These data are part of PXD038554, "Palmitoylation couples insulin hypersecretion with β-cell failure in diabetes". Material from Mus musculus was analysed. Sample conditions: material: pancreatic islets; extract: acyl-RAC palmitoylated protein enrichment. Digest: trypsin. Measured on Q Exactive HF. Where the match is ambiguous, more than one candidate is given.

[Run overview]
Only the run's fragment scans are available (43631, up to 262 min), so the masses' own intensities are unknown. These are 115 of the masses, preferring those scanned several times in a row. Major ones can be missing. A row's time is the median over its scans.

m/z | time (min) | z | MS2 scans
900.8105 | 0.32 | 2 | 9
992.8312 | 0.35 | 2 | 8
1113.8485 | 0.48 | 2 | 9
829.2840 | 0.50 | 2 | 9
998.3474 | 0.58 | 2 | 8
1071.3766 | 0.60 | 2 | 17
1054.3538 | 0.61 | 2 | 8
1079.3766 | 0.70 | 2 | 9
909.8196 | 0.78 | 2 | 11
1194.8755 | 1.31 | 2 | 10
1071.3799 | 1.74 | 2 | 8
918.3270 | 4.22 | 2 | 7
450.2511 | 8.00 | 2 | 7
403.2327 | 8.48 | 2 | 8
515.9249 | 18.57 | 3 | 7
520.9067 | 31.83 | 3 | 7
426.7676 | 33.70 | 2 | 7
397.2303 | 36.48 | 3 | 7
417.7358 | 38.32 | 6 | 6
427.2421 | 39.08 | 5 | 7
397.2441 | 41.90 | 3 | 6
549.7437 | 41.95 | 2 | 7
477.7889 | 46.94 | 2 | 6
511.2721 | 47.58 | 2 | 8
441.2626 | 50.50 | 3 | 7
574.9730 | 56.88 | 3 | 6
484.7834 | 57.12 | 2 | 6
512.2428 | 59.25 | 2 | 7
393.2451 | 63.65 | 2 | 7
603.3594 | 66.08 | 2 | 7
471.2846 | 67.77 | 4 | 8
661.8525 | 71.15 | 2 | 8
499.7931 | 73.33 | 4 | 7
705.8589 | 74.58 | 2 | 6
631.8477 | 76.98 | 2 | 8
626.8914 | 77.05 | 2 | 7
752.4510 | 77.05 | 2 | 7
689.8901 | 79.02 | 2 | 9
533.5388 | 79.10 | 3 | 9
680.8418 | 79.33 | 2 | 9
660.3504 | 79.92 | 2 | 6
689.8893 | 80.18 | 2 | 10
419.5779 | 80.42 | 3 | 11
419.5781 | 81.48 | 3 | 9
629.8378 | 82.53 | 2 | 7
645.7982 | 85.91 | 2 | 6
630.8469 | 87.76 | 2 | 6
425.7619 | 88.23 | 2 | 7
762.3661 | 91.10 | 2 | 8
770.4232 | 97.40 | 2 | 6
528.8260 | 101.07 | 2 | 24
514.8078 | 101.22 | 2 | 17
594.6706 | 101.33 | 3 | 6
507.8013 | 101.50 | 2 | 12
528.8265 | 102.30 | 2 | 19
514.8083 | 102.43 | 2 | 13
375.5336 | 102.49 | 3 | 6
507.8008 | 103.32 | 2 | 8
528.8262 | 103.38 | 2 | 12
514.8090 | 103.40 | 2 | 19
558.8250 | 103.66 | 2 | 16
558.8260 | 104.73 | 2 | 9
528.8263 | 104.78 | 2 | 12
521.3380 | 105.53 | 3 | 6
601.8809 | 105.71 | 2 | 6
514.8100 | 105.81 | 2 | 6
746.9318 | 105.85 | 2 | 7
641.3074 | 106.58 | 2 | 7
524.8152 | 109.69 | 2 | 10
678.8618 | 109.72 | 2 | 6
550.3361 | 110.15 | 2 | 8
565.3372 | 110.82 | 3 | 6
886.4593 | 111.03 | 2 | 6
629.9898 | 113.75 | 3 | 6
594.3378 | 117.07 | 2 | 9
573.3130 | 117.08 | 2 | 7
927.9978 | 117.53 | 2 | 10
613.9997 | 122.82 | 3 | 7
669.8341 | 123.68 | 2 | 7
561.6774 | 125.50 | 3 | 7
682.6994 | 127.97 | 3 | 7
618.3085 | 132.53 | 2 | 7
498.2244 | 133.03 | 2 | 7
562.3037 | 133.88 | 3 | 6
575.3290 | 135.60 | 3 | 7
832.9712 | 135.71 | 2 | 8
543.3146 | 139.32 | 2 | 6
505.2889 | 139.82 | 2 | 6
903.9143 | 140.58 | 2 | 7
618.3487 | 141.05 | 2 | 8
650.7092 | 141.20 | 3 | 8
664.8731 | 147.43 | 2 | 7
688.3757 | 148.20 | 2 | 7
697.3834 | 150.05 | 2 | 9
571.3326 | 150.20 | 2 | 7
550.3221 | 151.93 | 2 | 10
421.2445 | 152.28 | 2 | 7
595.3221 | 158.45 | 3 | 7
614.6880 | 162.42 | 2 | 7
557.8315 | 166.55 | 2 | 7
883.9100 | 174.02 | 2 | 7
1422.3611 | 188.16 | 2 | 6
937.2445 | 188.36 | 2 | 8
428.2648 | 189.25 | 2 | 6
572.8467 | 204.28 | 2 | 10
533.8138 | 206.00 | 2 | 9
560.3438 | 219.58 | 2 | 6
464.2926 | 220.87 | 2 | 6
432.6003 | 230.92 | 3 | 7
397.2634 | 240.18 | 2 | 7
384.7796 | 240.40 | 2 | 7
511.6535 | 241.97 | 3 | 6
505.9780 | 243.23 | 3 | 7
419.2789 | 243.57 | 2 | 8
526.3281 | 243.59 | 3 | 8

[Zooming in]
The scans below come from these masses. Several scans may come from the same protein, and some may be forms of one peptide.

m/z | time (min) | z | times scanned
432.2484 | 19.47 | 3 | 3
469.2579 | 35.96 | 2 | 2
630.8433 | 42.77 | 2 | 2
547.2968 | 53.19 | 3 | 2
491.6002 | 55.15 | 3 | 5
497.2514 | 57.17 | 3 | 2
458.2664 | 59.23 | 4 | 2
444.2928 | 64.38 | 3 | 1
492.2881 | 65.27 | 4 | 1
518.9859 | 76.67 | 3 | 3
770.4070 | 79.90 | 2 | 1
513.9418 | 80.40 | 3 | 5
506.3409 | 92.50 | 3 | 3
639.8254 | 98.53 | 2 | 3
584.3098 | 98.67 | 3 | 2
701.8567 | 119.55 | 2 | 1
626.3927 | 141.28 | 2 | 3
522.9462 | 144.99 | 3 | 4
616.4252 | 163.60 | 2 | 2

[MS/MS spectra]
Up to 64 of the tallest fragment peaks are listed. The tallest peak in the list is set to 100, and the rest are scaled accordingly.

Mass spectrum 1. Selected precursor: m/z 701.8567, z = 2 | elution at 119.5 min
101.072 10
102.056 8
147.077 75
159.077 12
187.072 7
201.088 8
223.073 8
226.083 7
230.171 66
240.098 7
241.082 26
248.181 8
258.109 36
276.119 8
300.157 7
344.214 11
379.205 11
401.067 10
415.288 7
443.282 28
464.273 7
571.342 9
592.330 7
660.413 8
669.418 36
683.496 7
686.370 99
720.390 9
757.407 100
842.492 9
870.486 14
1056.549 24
Matched peaks: 147.08 is y1 +Q | 276.12 is y2 +E | 344.21 is b1 +(tmt)-N | 443.28 is b2 +V | 571.34 is b3 +Q | 686.37 is b4 +D | 757.41 is b5 +A | 870.49 is b6 +I | 1056.55 is b8 +AD | 258.11 is y2-H2O | 415.29 is a2 | 842.49 is a6 | 159.08 is DA-CO internal | 187.07 is DA internal | 201.09 is AE internal | 300.16 is DAI internal | 101.07 is imm(Q) | 102.06 is imm(E) | 230.17 is tag ion
Possible sequences:
1. (tmt)-NVQDAIADAEQ (confidence 0.99)

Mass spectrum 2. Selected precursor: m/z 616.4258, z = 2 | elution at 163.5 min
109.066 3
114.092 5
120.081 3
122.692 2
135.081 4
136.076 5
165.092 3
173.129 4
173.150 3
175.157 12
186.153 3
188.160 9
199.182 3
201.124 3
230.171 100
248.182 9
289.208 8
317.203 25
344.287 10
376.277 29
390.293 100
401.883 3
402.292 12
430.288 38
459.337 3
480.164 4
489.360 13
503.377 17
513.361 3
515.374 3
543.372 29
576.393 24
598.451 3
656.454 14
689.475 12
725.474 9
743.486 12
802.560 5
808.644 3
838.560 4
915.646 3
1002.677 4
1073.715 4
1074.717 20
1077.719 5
Matched peaks: 376.28 is y1 +K(tmt) | 489.36 is y2 +I | 576.39 is y3 +S | 689.48 is y4 +L | 802.56 is y5 +L | 915.65 is y6 +L | 317.20 is b1 +(tmt)-S | 430.29 is b2 +L | 543.37 is b3 +L | 656.45 is b4 +L | 743.49 is b5 +S | 725.47 is b5-H2O | 838.56 is b6-H2O | 289.21 is a1 | 402.29 is a2 | 515.37 is a3 | 173.13 is LS-CO internal | 201.12 is LS internal | 230.17 is tag ion
Possible sequences:
1. (tmt)-SLLLSIK(tmt) (confidence 0.95)

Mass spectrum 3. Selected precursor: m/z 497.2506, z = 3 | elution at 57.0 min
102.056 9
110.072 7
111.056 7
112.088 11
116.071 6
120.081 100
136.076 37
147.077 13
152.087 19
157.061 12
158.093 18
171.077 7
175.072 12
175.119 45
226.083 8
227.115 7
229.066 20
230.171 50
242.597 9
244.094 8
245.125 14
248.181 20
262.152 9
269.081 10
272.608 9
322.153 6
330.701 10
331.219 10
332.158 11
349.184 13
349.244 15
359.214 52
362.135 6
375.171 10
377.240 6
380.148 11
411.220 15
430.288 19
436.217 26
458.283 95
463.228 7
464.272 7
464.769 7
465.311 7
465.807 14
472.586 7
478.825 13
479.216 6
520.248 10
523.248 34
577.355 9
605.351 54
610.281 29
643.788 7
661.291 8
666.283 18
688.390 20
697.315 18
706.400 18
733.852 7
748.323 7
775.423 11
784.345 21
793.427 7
Matched peaks: 175.12 is y1 +R | 262.15 is y2 +S | 349.18 is y3 +S | 436.22 is y4 +S | 523.25 is y5 +S | 610.28 is y6 +S | 697.32 is y7 +S | 784.35 is y8 +S | 359.21 is b1 +(tmt)-E | 458.28 is b2 +V | 605.35 is b3 +F | 706.40 is b4 +T | 793.43 is b5 +S | 158.09 is y1-NH3 | 245.13 is y2-NH3 | 332.16 is y3-NH3 | 688.39 is b4-H2O | 775.42 is b5-H2O | 331.22 is a1 | 430.29 is a2 | 577.36 is a3 | 147.08 is SS-CO internal | 157.06 is SS-H2O internal | 175.07 is SS internal | 102.06 is imm(E) | 112.09 is imm(R-NH3) | 120.08 is imm(F) | 230.17 is tag ion
Possible sequences:
1. (tmt)-EVFTSSSSSSSR (confidence 0.99)

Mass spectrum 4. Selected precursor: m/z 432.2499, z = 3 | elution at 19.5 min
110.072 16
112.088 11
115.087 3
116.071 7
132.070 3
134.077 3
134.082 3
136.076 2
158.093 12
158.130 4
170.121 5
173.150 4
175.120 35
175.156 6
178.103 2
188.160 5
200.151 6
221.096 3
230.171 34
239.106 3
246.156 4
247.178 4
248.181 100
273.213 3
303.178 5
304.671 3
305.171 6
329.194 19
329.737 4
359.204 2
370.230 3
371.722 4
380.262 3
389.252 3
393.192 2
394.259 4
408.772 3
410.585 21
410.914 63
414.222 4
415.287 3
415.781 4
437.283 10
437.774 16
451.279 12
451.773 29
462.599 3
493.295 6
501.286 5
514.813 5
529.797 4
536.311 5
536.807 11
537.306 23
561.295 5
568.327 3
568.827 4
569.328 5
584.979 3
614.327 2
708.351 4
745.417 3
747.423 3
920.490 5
Matched peaks: 175.12 is y1 +R | 246.16 is y2 +A | 393.19 is y3 +M(ox) | 329.74 is b2++ +(tmt)-AK(tmt) | 394.26 is b3++ +E | 451.77 is b4++ +D | 158.09 is y1-NH3 | 329.19 is y3-CH4SO | 273.21 is a1 | 410.91 is precursor-CH4SO+++ | 112.09 is imm(R-NH3) | 230.17 is tag ion
Possible sequences:
1. (tmt)-AK(tmt)EDM(ox)AR (confidence 0.45)
2. something else (confidence 0.55)

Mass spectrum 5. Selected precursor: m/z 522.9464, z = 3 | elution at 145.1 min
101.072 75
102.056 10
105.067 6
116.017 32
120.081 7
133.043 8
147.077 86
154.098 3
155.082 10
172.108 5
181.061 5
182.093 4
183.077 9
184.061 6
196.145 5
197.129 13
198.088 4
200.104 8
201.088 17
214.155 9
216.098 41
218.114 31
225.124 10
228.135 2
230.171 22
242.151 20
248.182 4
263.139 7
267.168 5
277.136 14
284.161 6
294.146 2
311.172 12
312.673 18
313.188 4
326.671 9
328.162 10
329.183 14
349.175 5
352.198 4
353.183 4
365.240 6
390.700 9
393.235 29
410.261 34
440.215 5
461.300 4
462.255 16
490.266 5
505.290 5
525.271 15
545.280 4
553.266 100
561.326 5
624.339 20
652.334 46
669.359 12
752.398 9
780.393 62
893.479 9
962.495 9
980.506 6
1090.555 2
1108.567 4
Matched peaks: 147.08 is y1 +Q | 218.11 is y2 +A | 393.24 is b1 +(tmt)-Y | 553.27 is b2 +C(cam) | 652.33 is b3 +V | 780.39 is b4 +Q | 893.48 is b5 +L | 980.51 is b6 +S | 1108.57 is b7 +Q | 200.10 is y2-H2O | 201.09 is y2-NH3 | 328.16 is y3-H2O | 962.50 is b6-H2O | 1090.56 is b7-H2O | 365.24 is a1 | 525.27 is a2 | 624.34 is a3 | 752.40 is a4 | 198.09 is SQ-H2O internal | 214.16 is QL-CO internal | 216.10 is SQ internal | 228.14 is VQ internal | 242.15 is QL internal | 311.17 is QLS-H2O internal | 313.19 is IQA internal | 329.18 is QLS internal | 101.07 is imm(Q) | 133.04 is imm(C(cam)) | 230.17 is tag ion
Possible sequences:
1. (tmt)-YC(cam)VQLSQIQAQ (confidence 0.99)

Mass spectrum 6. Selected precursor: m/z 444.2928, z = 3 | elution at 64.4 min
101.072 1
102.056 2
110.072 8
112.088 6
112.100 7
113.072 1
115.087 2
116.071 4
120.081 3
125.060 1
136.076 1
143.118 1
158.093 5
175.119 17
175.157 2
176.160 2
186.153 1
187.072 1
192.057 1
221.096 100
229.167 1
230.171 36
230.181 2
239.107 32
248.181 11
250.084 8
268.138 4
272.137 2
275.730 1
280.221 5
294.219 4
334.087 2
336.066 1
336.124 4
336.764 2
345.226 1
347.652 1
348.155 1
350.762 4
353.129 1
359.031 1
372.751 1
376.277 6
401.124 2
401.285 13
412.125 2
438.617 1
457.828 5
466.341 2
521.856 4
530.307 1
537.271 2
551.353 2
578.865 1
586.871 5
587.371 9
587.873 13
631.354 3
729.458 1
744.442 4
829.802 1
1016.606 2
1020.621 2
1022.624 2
Matched peaks: 175.12 is y1 +R | 530.31 is y4 +IQN | 631.35 is y5 +T | 744.44 is y6 +L | 294.22 is b1++ +(tmt)-K(tmt) | 350.76 is b2++ +L | 401.29 is b3++ +T | 457.83 is b4++ +I | 521.86 is b5++ +Q | 158.09 is y1-NH3 | 272.14 is y2-NH3 | 438.62 is precursor-NH3+++ | 101.07 is imm(Q) | 112.09 is imm(R-NH3) | 230.17 is tag ion
Possible sequences:
1. (tmt)-K(tmt)LTIQNR (confidence 0.70)
2. (tmt)-K(tmt)ITIQNR (confidence 0.20)

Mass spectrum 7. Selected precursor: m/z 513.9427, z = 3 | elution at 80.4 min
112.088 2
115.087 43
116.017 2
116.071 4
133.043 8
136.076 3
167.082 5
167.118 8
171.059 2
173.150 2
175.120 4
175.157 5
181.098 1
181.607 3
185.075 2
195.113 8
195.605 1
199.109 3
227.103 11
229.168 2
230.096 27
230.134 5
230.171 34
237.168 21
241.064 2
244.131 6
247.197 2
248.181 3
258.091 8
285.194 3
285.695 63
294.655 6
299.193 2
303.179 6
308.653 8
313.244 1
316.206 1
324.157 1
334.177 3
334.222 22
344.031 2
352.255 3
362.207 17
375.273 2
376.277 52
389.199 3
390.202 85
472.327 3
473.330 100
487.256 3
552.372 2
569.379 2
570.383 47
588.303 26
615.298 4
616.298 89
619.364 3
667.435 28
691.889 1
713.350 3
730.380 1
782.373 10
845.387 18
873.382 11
Matched peaks: 376.28 is y1 +K(tmt) | 473.33 is y2 +P | 237.17 is y2++ | 570.38 is y3 +P | 285.70 is y3++ | 667.44 is y4 +P | 334.22 is y4++ | 390.20 is b1 +(tmt)-C(cam) | 487.26 is b2 +P | 616.30 is b3 +E | 713.35 is b4 +P | 873.38 is b5 +C(cam) | 552.37 is y3-H2O | 362.21 is a1 | 588.30 is a3 | 845.39 is a5 | 167.12 is PP-CO internal | 195.11 is PP internal | 199.11 is PE-CO internal | 227.10 is PE internal | 230.10 is PC(cam)-CO internal | 258.09 is PC(cam) internal | 324.16 is PEP internal | 133.04 is imm(C(cam)) | 230.17 is tag ion
Possible sequences:
1. (tmt)-C(cam)PEPC(cam)PPPK(tmt) (confidence 0.99)

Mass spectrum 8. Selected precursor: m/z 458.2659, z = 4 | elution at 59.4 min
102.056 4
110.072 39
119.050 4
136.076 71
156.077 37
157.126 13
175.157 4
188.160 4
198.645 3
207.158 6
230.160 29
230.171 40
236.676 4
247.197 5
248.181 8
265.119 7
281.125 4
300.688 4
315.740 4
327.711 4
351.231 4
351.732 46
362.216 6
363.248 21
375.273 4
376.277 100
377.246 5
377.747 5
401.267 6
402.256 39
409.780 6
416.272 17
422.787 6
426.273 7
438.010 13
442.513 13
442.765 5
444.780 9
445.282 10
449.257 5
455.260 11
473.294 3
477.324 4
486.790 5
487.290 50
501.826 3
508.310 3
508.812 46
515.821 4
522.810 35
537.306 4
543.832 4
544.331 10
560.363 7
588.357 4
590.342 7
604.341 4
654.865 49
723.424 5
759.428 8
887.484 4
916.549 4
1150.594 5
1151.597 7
Matched peaks: 376.28 is y1 +K(tmt) | 351.73 is b2++ +(tmt)-K(tmt)D | 401.27 is b3++ +V | 916.55 is b4 +D | 487.29 is b5++ +G | 522.81 is b6++ +A | 473.29 is y2-NH3 | 230.17 is tag ion
Possible sequences:
1. (tmt)-K(tmt)DVDGAFM(ox)NK(tmt) isolated at M+2 (confidence 0.98)

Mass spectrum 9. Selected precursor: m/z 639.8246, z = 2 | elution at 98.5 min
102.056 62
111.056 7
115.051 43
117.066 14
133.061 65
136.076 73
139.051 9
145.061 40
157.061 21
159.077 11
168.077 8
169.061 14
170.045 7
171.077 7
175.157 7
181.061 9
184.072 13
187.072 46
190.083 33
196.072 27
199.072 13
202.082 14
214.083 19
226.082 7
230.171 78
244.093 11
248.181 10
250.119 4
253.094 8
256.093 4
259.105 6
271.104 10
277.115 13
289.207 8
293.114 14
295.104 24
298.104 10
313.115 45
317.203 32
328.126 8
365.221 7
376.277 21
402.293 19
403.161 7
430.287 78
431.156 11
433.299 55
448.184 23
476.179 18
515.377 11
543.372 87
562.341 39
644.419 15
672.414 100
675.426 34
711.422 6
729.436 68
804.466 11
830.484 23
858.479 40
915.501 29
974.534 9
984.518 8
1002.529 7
Matched peaks: 133.06 is y2 +GG | 190.08 is y3 +G | 277.12 is y4 +S | 317.20 is b1 +(tmt)-S | 430.29 is b2 +L | 543.37 is b3 +L | 672.41 is b4 +E | 729.44 is b5 +G | 858.48 is b6 +E | 915.50 is b7 +G | 1002.53 is b8 +S | 115.05 is y2-H2O | 259.11 is y4-H2O | 403.16 is y6-H2O | 711.42 is b5-H2O | 984.52 is b8-H2O | 289.21 is a1 | 402.29 is a2 | 515.38 is a3 | 644.42 is a4 | 830.48 is a6 | 974.53 is a8 | 184.07 is SGG-H2O internal | 202.08 is SGG internal | 226.08 is GEG-H2O internal | 244.09 is GEG internal | 102.06 is imm(E) | 230.17 is tag ion
Possible sequences:
1. (tmt)-SLLEGEGSSGGG (confidence 0.99)

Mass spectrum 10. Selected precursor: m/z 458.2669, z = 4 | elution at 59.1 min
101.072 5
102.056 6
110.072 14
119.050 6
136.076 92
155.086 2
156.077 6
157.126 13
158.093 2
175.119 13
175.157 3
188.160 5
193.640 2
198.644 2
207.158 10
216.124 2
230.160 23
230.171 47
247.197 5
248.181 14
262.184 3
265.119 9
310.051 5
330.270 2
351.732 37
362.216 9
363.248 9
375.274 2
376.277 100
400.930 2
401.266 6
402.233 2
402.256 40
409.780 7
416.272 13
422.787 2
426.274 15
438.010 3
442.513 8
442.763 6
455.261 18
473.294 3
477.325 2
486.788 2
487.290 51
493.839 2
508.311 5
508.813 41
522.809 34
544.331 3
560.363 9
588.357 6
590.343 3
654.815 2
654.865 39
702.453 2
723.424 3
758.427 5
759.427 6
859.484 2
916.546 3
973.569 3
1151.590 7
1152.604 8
Matched peaks: 376.28 is y1 +K(tmt) | 702.45 is b2 +(tmt)-K(tmt)D | 351.73 is b2++ | 401.27 is b3++ +V | 916.55 is b4 +D | 973.57 is b5 +G | 487.29 is b5++ | 522.81 is b6++ +A | 473.29 is y2-NH3 | 230.17 is tag ion
Possible sequences:
1. (tmt)-K(tmt)DVDGAFM(ox)NK(tmt) isolated at M+2 (confidence 0.95)

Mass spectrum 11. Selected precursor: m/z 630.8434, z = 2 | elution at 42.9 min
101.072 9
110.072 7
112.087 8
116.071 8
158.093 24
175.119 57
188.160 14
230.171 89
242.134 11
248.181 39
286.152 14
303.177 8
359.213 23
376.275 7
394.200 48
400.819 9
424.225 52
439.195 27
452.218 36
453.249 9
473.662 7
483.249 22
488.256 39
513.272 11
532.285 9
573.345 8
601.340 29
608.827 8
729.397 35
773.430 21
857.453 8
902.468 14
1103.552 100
Matched peaks: 175.12 is y1 +R | 303.18 is y3 +AG | 532.29 is y5 +QT | 773.43 is y7 +LQ | 902.47 is y8 +E | 359.21 is b1 +(tmt)-E | 488.26 is b2 +E | 601.34 is b3 +L | 729.40 is b4 +Q | 857.45 is b5 +Q | 158.09 is y1-NH3 | 286.15 is y3-NH3 | 573.35 is a3 | 101.07 is imm(Q) | 112.09 is imm(R-NH3) | 230.17 is tag ion
Possible sequences:
1. (tmt)-EELQQTAGR (confidence 0.99)

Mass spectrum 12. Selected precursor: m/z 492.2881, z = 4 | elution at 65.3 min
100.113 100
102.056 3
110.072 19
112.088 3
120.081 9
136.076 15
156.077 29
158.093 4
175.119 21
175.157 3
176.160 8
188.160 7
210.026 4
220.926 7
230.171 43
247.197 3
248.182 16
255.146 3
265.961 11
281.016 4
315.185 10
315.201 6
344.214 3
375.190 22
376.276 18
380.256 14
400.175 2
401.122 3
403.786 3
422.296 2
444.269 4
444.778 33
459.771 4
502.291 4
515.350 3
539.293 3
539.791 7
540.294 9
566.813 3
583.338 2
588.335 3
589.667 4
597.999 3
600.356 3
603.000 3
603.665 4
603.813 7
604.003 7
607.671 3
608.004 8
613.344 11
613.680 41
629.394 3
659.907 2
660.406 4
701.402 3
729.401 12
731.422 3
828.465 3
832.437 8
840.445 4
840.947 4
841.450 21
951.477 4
Matched peaks: -
Possible sequences: unidentified

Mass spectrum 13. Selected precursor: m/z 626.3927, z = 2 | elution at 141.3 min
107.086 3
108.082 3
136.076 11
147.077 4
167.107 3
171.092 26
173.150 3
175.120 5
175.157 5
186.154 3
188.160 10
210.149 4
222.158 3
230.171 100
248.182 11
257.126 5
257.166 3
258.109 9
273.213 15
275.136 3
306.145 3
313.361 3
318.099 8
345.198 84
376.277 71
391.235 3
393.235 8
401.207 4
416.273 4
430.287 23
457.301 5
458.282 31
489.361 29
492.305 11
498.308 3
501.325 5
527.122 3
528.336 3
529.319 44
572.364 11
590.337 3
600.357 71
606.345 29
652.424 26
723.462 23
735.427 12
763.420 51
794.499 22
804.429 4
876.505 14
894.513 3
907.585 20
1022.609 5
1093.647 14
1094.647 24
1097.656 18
Matched peaks: 376.28 is y1 +K(tmt) | 489.36 is y2 +I | 652.42 is y3 +Y | 723.46 is y4 +A | 794.50 is y5 +A | 907.59 is y6 +I | 345.20 is b1 +(tmt)-D | 458.28 is b2 +I | 529.32 is b3 +A | 600.36 is b4 +A | 763.42 is b5 +Y | 876.51 is b6 +I | 430.29 is a2 | 501.33 is a3 | 572.36 is a4 | 735.43 is a5 | 306.15 is AAY internal | 136.08 is imm(Y) | 230.17 is tag ion
Possible sequences:
1. (tmt)-DIAAYIK(tmt) (confidence 0.99)

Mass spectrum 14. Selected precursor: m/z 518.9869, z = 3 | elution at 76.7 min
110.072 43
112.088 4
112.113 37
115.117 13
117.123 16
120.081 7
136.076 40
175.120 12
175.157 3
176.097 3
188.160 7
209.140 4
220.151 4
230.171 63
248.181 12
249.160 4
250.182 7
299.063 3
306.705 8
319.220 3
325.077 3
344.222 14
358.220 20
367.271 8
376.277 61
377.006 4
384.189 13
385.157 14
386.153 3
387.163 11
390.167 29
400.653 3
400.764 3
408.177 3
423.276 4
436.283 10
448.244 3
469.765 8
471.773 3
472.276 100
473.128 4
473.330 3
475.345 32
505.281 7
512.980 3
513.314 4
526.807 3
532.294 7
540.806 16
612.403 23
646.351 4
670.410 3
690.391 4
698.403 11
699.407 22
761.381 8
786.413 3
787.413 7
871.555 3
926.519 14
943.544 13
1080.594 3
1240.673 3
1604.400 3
Matched peaks: 376.28 is y1 +K(tmt) | 475.35 is y2 +V | 612.40 is y3 +H | 306.71 is y3++ | 250.18 is b2++ +(tmt)-LR | 358.22 is b4++ +SE | 943.54 is b6 +ID | 472.28 is b6++ | 1080.59 is b7 +H | 540.81 is b7++ | 698.40 is b4-NH3 | 926.52 is b6-NH3 | 532.29 is b7-NH3++ | 512.98 is precursor-H2O+++ | 513.31 is precursor-NH3+++ | 110.07 is imm(H) | 112.09 is imm(R-NH3) | 230.17 is tag ion
Possible sequences:
1. (tmt)-LRSEIDHVK(tmt) (confidence 0.99)

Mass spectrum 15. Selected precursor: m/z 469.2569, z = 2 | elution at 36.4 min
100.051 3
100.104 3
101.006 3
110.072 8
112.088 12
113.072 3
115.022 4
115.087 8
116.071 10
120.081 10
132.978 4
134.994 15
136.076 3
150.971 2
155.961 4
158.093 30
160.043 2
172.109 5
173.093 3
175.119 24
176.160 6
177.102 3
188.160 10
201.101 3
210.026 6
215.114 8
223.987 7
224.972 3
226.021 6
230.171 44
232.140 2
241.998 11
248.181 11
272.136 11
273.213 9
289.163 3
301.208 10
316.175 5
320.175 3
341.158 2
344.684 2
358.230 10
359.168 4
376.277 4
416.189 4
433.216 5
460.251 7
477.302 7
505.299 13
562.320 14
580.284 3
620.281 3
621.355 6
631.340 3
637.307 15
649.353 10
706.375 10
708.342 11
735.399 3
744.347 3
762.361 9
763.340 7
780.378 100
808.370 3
Matched peaks: 175.12 is y1 +R | 232.14 is y2 +G | 289.16 is y3 +G | 580.28 is y6 +GFS | 637.31 is y7 +G | 301.21 is b1 +(tmt)-A | 358.23 is b2 +G | 562.32 is b4 +GF | 649.35 is b5 +S | 706.38 is b6 +G | 158.09 is y1-NH3 | 215.11 is y2-NH3 | 272.14 is y3-NH3 | 359.17 is y4-NH3 | 620.28 is y7-NH3 | 631.34 is b5-H2O | 273.21 is a1 | 621.36 is a5 | 460.25 is precursor-H2O++ | 112.09 is imm(R-NH3) | 120.08 is imm(F) | 230.17 is tag ion
Possible sequences:
1. (tmt)-AGGFSGGR (confidence 0.50)
2. (tmt)-AGFGSGGR (confidence 0.50)

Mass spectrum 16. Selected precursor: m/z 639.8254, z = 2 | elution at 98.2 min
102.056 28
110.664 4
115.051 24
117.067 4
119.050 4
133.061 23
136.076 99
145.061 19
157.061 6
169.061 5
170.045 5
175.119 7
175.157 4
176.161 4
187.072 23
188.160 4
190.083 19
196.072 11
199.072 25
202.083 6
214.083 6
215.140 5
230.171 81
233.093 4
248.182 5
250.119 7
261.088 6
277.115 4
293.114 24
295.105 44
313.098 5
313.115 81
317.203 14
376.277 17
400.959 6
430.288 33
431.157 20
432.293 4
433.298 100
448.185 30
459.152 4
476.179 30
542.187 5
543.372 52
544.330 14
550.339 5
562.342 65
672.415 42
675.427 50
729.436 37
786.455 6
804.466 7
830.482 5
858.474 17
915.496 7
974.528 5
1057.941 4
Same precursor as scan 9 and at about the same time. Recurring here: that scan's b3, b4, b5, b6, b7, y2, y3 and y4.
Matched peaks: 133.06 is y2 +GG | 190.08 is y3 +G | 277.12 is y4 +S | 317.20 is b1 +(tmt)-S | 430.29 is b2 +L | 543.37 is b3 +L | 672.42 is b4 +E | 729.44 is b5 +G | 858.47 is b6 +E | 915.50 is b7 +G | 115.05 is y2-H2O | 830.48 is a6 | 202.08 is SGG internal | 102.06 is imm(E) | 230.17 is tag ion
Possible sequences:
1. (tmt)-SLLEGEGSSGGG (confidence 0.99)

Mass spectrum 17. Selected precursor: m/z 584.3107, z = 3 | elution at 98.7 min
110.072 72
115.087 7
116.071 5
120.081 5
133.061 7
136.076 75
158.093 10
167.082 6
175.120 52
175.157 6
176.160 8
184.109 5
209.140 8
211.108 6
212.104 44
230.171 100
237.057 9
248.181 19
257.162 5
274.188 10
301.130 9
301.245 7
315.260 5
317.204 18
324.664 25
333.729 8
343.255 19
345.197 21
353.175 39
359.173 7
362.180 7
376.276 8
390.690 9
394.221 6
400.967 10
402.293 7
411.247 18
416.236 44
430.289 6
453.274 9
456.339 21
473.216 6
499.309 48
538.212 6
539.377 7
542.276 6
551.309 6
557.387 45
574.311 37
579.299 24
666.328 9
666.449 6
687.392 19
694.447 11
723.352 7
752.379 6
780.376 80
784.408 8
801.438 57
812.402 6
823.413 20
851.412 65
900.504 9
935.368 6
Matched peaks: 175.12 is y1 +R | 274.19 is y2 +V | 411.25 is y3 +H | 574.31 is y4 +Y | 687.39 is y5 +L | 801.44 is y6 +N | 900.50 is y7 +V | 345.20 is b1 +(tmt)-D | 416.24 is b2 +A | 579.30 is b3 +Y | 666.33 is b4 +S | 723.35 is b5 +G | 780.38 is b6 +G | 851.41 is b7 +A | 158.09 is y1-NH3 | 257.16 is y2-NH3 | 394.22 is y3-NH3 | 784.41 is y6-NH3 | 317.20 is a1 | 551.31 is a3 | 752.38 is a6 | 823.41 is a7 | 301.13 is YH internal | 110.07 is imm(H) | 136.08 is imm(Y) | 230.17 is tag ion
Possible sequences:
1. (tmt)-DAYSGGAVNLYHVR (confidence 0.99)

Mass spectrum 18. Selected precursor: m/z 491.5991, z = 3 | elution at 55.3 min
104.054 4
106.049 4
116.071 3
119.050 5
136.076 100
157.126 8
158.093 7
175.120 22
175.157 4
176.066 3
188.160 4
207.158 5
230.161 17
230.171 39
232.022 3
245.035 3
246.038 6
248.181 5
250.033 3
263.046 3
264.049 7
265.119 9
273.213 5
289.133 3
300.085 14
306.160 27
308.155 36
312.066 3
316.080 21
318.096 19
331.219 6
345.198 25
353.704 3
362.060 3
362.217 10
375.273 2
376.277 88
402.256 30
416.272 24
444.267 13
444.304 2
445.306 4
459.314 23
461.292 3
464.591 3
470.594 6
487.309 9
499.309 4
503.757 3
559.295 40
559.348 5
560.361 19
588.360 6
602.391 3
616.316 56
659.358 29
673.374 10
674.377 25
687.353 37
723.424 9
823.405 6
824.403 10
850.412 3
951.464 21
Matched peaks: 376.28 is y1 +K(tmt) | 345.20 is b1 +(tmt)-D | 444.27 is b2 +V | 559.30 is b3 +D | 616.32 is b4 +G | 687.35 is b5 +A | 416.27 is a2 | 659.36 is a5 | 104.05 is imm(M) | 230.17 is tag ion
Possible sequences:
1. (tmt)-DVDGAFM(ox)NK(tmt) isolated at M+2 (confidence 0.98)

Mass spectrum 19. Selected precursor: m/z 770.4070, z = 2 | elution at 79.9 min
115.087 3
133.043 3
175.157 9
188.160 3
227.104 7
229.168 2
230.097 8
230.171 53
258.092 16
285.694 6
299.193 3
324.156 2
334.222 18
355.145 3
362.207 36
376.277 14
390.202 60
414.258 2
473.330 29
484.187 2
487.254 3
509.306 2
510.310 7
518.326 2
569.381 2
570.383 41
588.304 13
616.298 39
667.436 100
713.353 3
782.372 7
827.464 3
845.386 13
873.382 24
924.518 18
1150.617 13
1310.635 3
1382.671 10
Same neutral mass as scan 7, in a different charge state. Recurring here: scan 7's b3, b4, b5, y1, y2, y3, y4 and y4++.
Matched peaks: 376.28 is y1 +K(tmt) | 473.33 is y2 +P | 570.38 is y3 +P | 667.44 is y4 +P | 334.22 is y4++ | 827.46 is y5 +C(cam) | 924.52 is y6 +P | 1150.62 is y8 +PE | 390.20 is b1 +(tmt)-C(cam) | 487.25 is b2 +P | 616.30 is b3 +E | 713.35 is b4 +P | 873.38 is b5 +C(cam) | 362.21 is a1 | 588.30 is a3 | 845.39 is a5 | 227.10 is PE internal | 230.10 is PC(cam)-CO internal | 258.09 is PC(cam) internal | 324.16 is PEP internal | 355.15 is PC(cam)P internal | 484.19 is PEPC(cam) internal | 133.04 is imm(C(cam)) | 230.17 is tag ion
Possible sequences:
1. (tmt)-C(cam)PEPC(cam)PPPK(tmt) (confidence 0.99)

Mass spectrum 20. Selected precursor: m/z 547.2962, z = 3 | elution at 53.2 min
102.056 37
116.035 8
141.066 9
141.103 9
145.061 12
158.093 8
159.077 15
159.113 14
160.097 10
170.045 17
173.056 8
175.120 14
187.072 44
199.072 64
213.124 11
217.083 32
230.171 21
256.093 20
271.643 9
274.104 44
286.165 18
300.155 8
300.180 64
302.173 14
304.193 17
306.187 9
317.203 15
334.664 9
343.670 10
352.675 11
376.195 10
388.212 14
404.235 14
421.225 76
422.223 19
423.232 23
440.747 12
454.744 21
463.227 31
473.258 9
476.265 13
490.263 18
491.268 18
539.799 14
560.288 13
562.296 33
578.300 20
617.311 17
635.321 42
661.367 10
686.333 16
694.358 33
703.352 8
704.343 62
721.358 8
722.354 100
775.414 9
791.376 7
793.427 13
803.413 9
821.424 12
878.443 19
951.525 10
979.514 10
Matched peaks: 175.12 is y1 +R | 376.20 is y4 +GGS | 463.23 is y5 +S | 562.30 is y6 +V | 661.37 is y7 +V | 454.74 is b7++ | 979.51 is b8 +A | 490.26 is b8++ | 539.80 is b9++ +V | 158.09 is y1-NH3 | 951.53 is a8 | 230.17 is tag ion
Possible sequences:
1. (tmt)-RGFSSGSAVVSGGSR (confidence 0.85)
2. something else (confidence 0.15)

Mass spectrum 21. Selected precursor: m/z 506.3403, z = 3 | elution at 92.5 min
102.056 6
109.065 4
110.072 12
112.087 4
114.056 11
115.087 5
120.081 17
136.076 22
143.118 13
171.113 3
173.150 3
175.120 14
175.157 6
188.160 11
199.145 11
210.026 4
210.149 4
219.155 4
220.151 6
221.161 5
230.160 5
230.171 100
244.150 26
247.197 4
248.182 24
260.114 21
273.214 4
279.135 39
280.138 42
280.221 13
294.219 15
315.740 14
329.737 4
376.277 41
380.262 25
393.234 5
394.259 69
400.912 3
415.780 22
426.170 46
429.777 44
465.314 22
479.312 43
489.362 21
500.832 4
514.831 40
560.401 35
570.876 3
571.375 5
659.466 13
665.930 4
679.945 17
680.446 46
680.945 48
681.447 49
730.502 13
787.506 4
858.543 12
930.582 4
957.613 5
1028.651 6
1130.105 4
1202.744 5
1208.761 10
Matched peaks: 376.28 is y1 +K(tmt) | 489.36 is y2 +L | 560.40 is y3 +A | 659.47 is y4 +V | 730.50 is y5 +A | 930.58 is y7 +AE | 294.22 is b1++ +(tmt)-K(tmt) | 329.74 is b2++ +A | 787.51 is b3 +E | 394.26 is b3++ | 858.54 is b4 +A | 429.78 is b4++ | 957.61 is b5 +V | 479.31 is b5++ | 1028.65 is b6 +A | 514.83 is b6++ | 571.38 is b7++ +L | 102.06 is imm(E) | 230.17 is tag ion
Possible sequences:
1. (tmt)-K(tmt)AEAVALK(tmt) (confidence 0.99)

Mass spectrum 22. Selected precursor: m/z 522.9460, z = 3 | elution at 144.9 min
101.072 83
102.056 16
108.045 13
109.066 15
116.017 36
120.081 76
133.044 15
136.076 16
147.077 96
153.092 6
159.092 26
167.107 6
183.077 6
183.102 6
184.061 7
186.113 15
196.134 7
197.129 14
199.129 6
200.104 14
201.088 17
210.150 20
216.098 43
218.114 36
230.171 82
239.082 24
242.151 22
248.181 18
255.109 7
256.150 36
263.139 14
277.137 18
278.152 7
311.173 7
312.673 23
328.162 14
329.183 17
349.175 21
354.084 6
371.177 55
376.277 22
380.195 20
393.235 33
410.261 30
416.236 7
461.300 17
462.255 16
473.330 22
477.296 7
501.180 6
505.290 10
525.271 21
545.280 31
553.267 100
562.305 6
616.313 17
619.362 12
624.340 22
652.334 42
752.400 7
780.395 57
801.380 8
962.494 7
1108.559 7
The same precursor as scan 5 and at about the same time. Shared peaks include scan 5's b1, b2, b3, b4, b7, y1 and y2.
Matched peaks: 147.08 is y1 +Q | 218.11 is y2 +A | 393.24 is b1 +(tmt)-Y | 553.27 is b2 +C(cam) | 652.33 is b3 +V | 780.40 is b4 +Q | 1108.56 is b7 +LSQ | 200.10 is y2-H2O | 201.09 is y2-NH3 | 328.16 is y3-H2O | 962.49 is b6-H2O | 525.27 is a2 | 624.34 is a3 | 752.40 is a4 | 311.17 is QLS-H2O internal | 329.18 is QLS internal | 101.07 is imm(Q) | 133.04 is imm(C(cam)) | 136.08 is imm(Y) | 230.17 is tag ion
Possible sequences:
1. (tmt)-YC(cam)VQLSQIQAQ (confidence 0.99)

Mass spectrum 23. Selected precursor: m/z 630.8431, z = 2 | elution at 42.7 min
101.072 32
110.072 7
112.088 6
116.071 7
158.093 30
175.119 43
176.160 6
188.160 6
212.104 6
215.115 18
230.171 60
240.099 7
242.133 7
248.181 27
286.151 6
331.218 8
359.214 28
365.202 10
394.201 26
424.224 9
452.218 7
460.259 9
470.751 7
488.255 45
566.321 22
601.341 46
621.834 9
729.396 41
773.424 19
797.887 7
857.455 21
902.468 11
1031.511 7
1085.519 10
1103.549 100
The same precursor as scan 11 and at about the same time. Recurring here: that scan's b1, b2, b3, b4, b5, y1, y7 and y8.
Matched peaks: 175.12 is y1 +R | 773.42 is y7 | 902.47 is y8 +E | 359.21 is b1 +(tmt)-E | 488.26 is b2 +E | 601.34 is b3 +L | 729.40 is b4 +Q | 857.46 is b5 +Q | 158.09 is y1-NH3 | 215.12 is y2-NH3 | 286.15 is y3-NH3 | 331.22 is a1 | 460.26 is a2 | 621.83 is precursor-H2O++ | 101.07 is imm(Q) | 112.09 is imm(R-NH3) | 230.17 is tag ion
Possible sequences:
1. (tmt)-EELQQTAGR (confidence 0.99)

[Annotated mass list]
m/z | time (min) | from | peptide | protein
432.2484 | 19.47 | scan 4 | (tmt)-AK(tmt)EDM(ox)AR (only a guess) | Krt76 (or a close relative), a contaminant, if the peptide is right
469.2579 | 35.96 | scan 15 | (tmt)-AGGFSGGR (only a guess) | Krt76 (or a close relative), a contaminant, if the peptide is right
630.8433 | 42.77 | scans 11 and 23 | (tmt)-EELQQTAGR | -
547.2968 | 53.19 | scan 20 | (tmt)-RGFSSGSAVVSGGSR | -
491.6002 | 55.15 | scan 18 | (tmt)-DVDGAFM(ox)NK(tmt) isolated at M+2 | Krt76 (or a close relative), a contaminant
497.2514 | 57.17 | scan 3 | (tmt)-EVFTSSSSSSSR | -
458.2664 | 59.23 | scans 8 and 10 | (tmt)-K(tmt)DVDGAFM(ox)NK(tmt) isolated at M+2 | Krt76 (or a close relative), a contaminant
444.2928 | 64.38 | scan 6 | (tmt)-K(tmt)LTIQNR (I or L uncertain) | Rpl12 (or a close relative)
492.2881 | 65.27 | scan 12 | unlabelled | -
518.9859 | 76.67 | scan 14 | (tmt)-LRSEIDHVK(tmt) | -
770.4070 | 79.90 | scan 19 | (tmt)-C(cam)PEPC(cam)PPPK(tmt) | -
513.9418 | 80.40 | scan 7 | (tmt)-C(cam)PEPC(cam)PPPK(tmt) | -
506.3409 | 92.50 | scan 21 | (tmt)-K(tmt)AEAVALK(tmt) | Golim4
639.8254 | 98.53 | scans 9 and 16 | (tmt)-SLLEGEGSSGGG | -
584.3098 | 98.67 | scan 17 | (tmt)-DAYSGGAVNLYHVR | Psmb5
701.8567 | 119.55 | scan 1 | (tmt)-NVQDAIADAEQ | -
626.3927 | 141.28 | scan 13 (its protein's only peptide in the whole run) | (tmt)-DIAAYIK(tmt) | Dynll2 (rests on one peptide)
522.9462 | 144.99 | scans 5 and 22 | (tmt)-YC(cam)VQLSQIQAQ | -
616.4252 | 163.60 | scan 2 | (tmt)-SLLLSIK(tmt) | -

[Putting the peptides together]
- Scans 8, 10 and 18: 2 peptides of Keratin, type II cytoskeletal 2 oral (Krt76, Q3UV17), a common contaminant. These scans cover residues 276-285 of its 594 residues. Scans 4 and 15 may belong here too.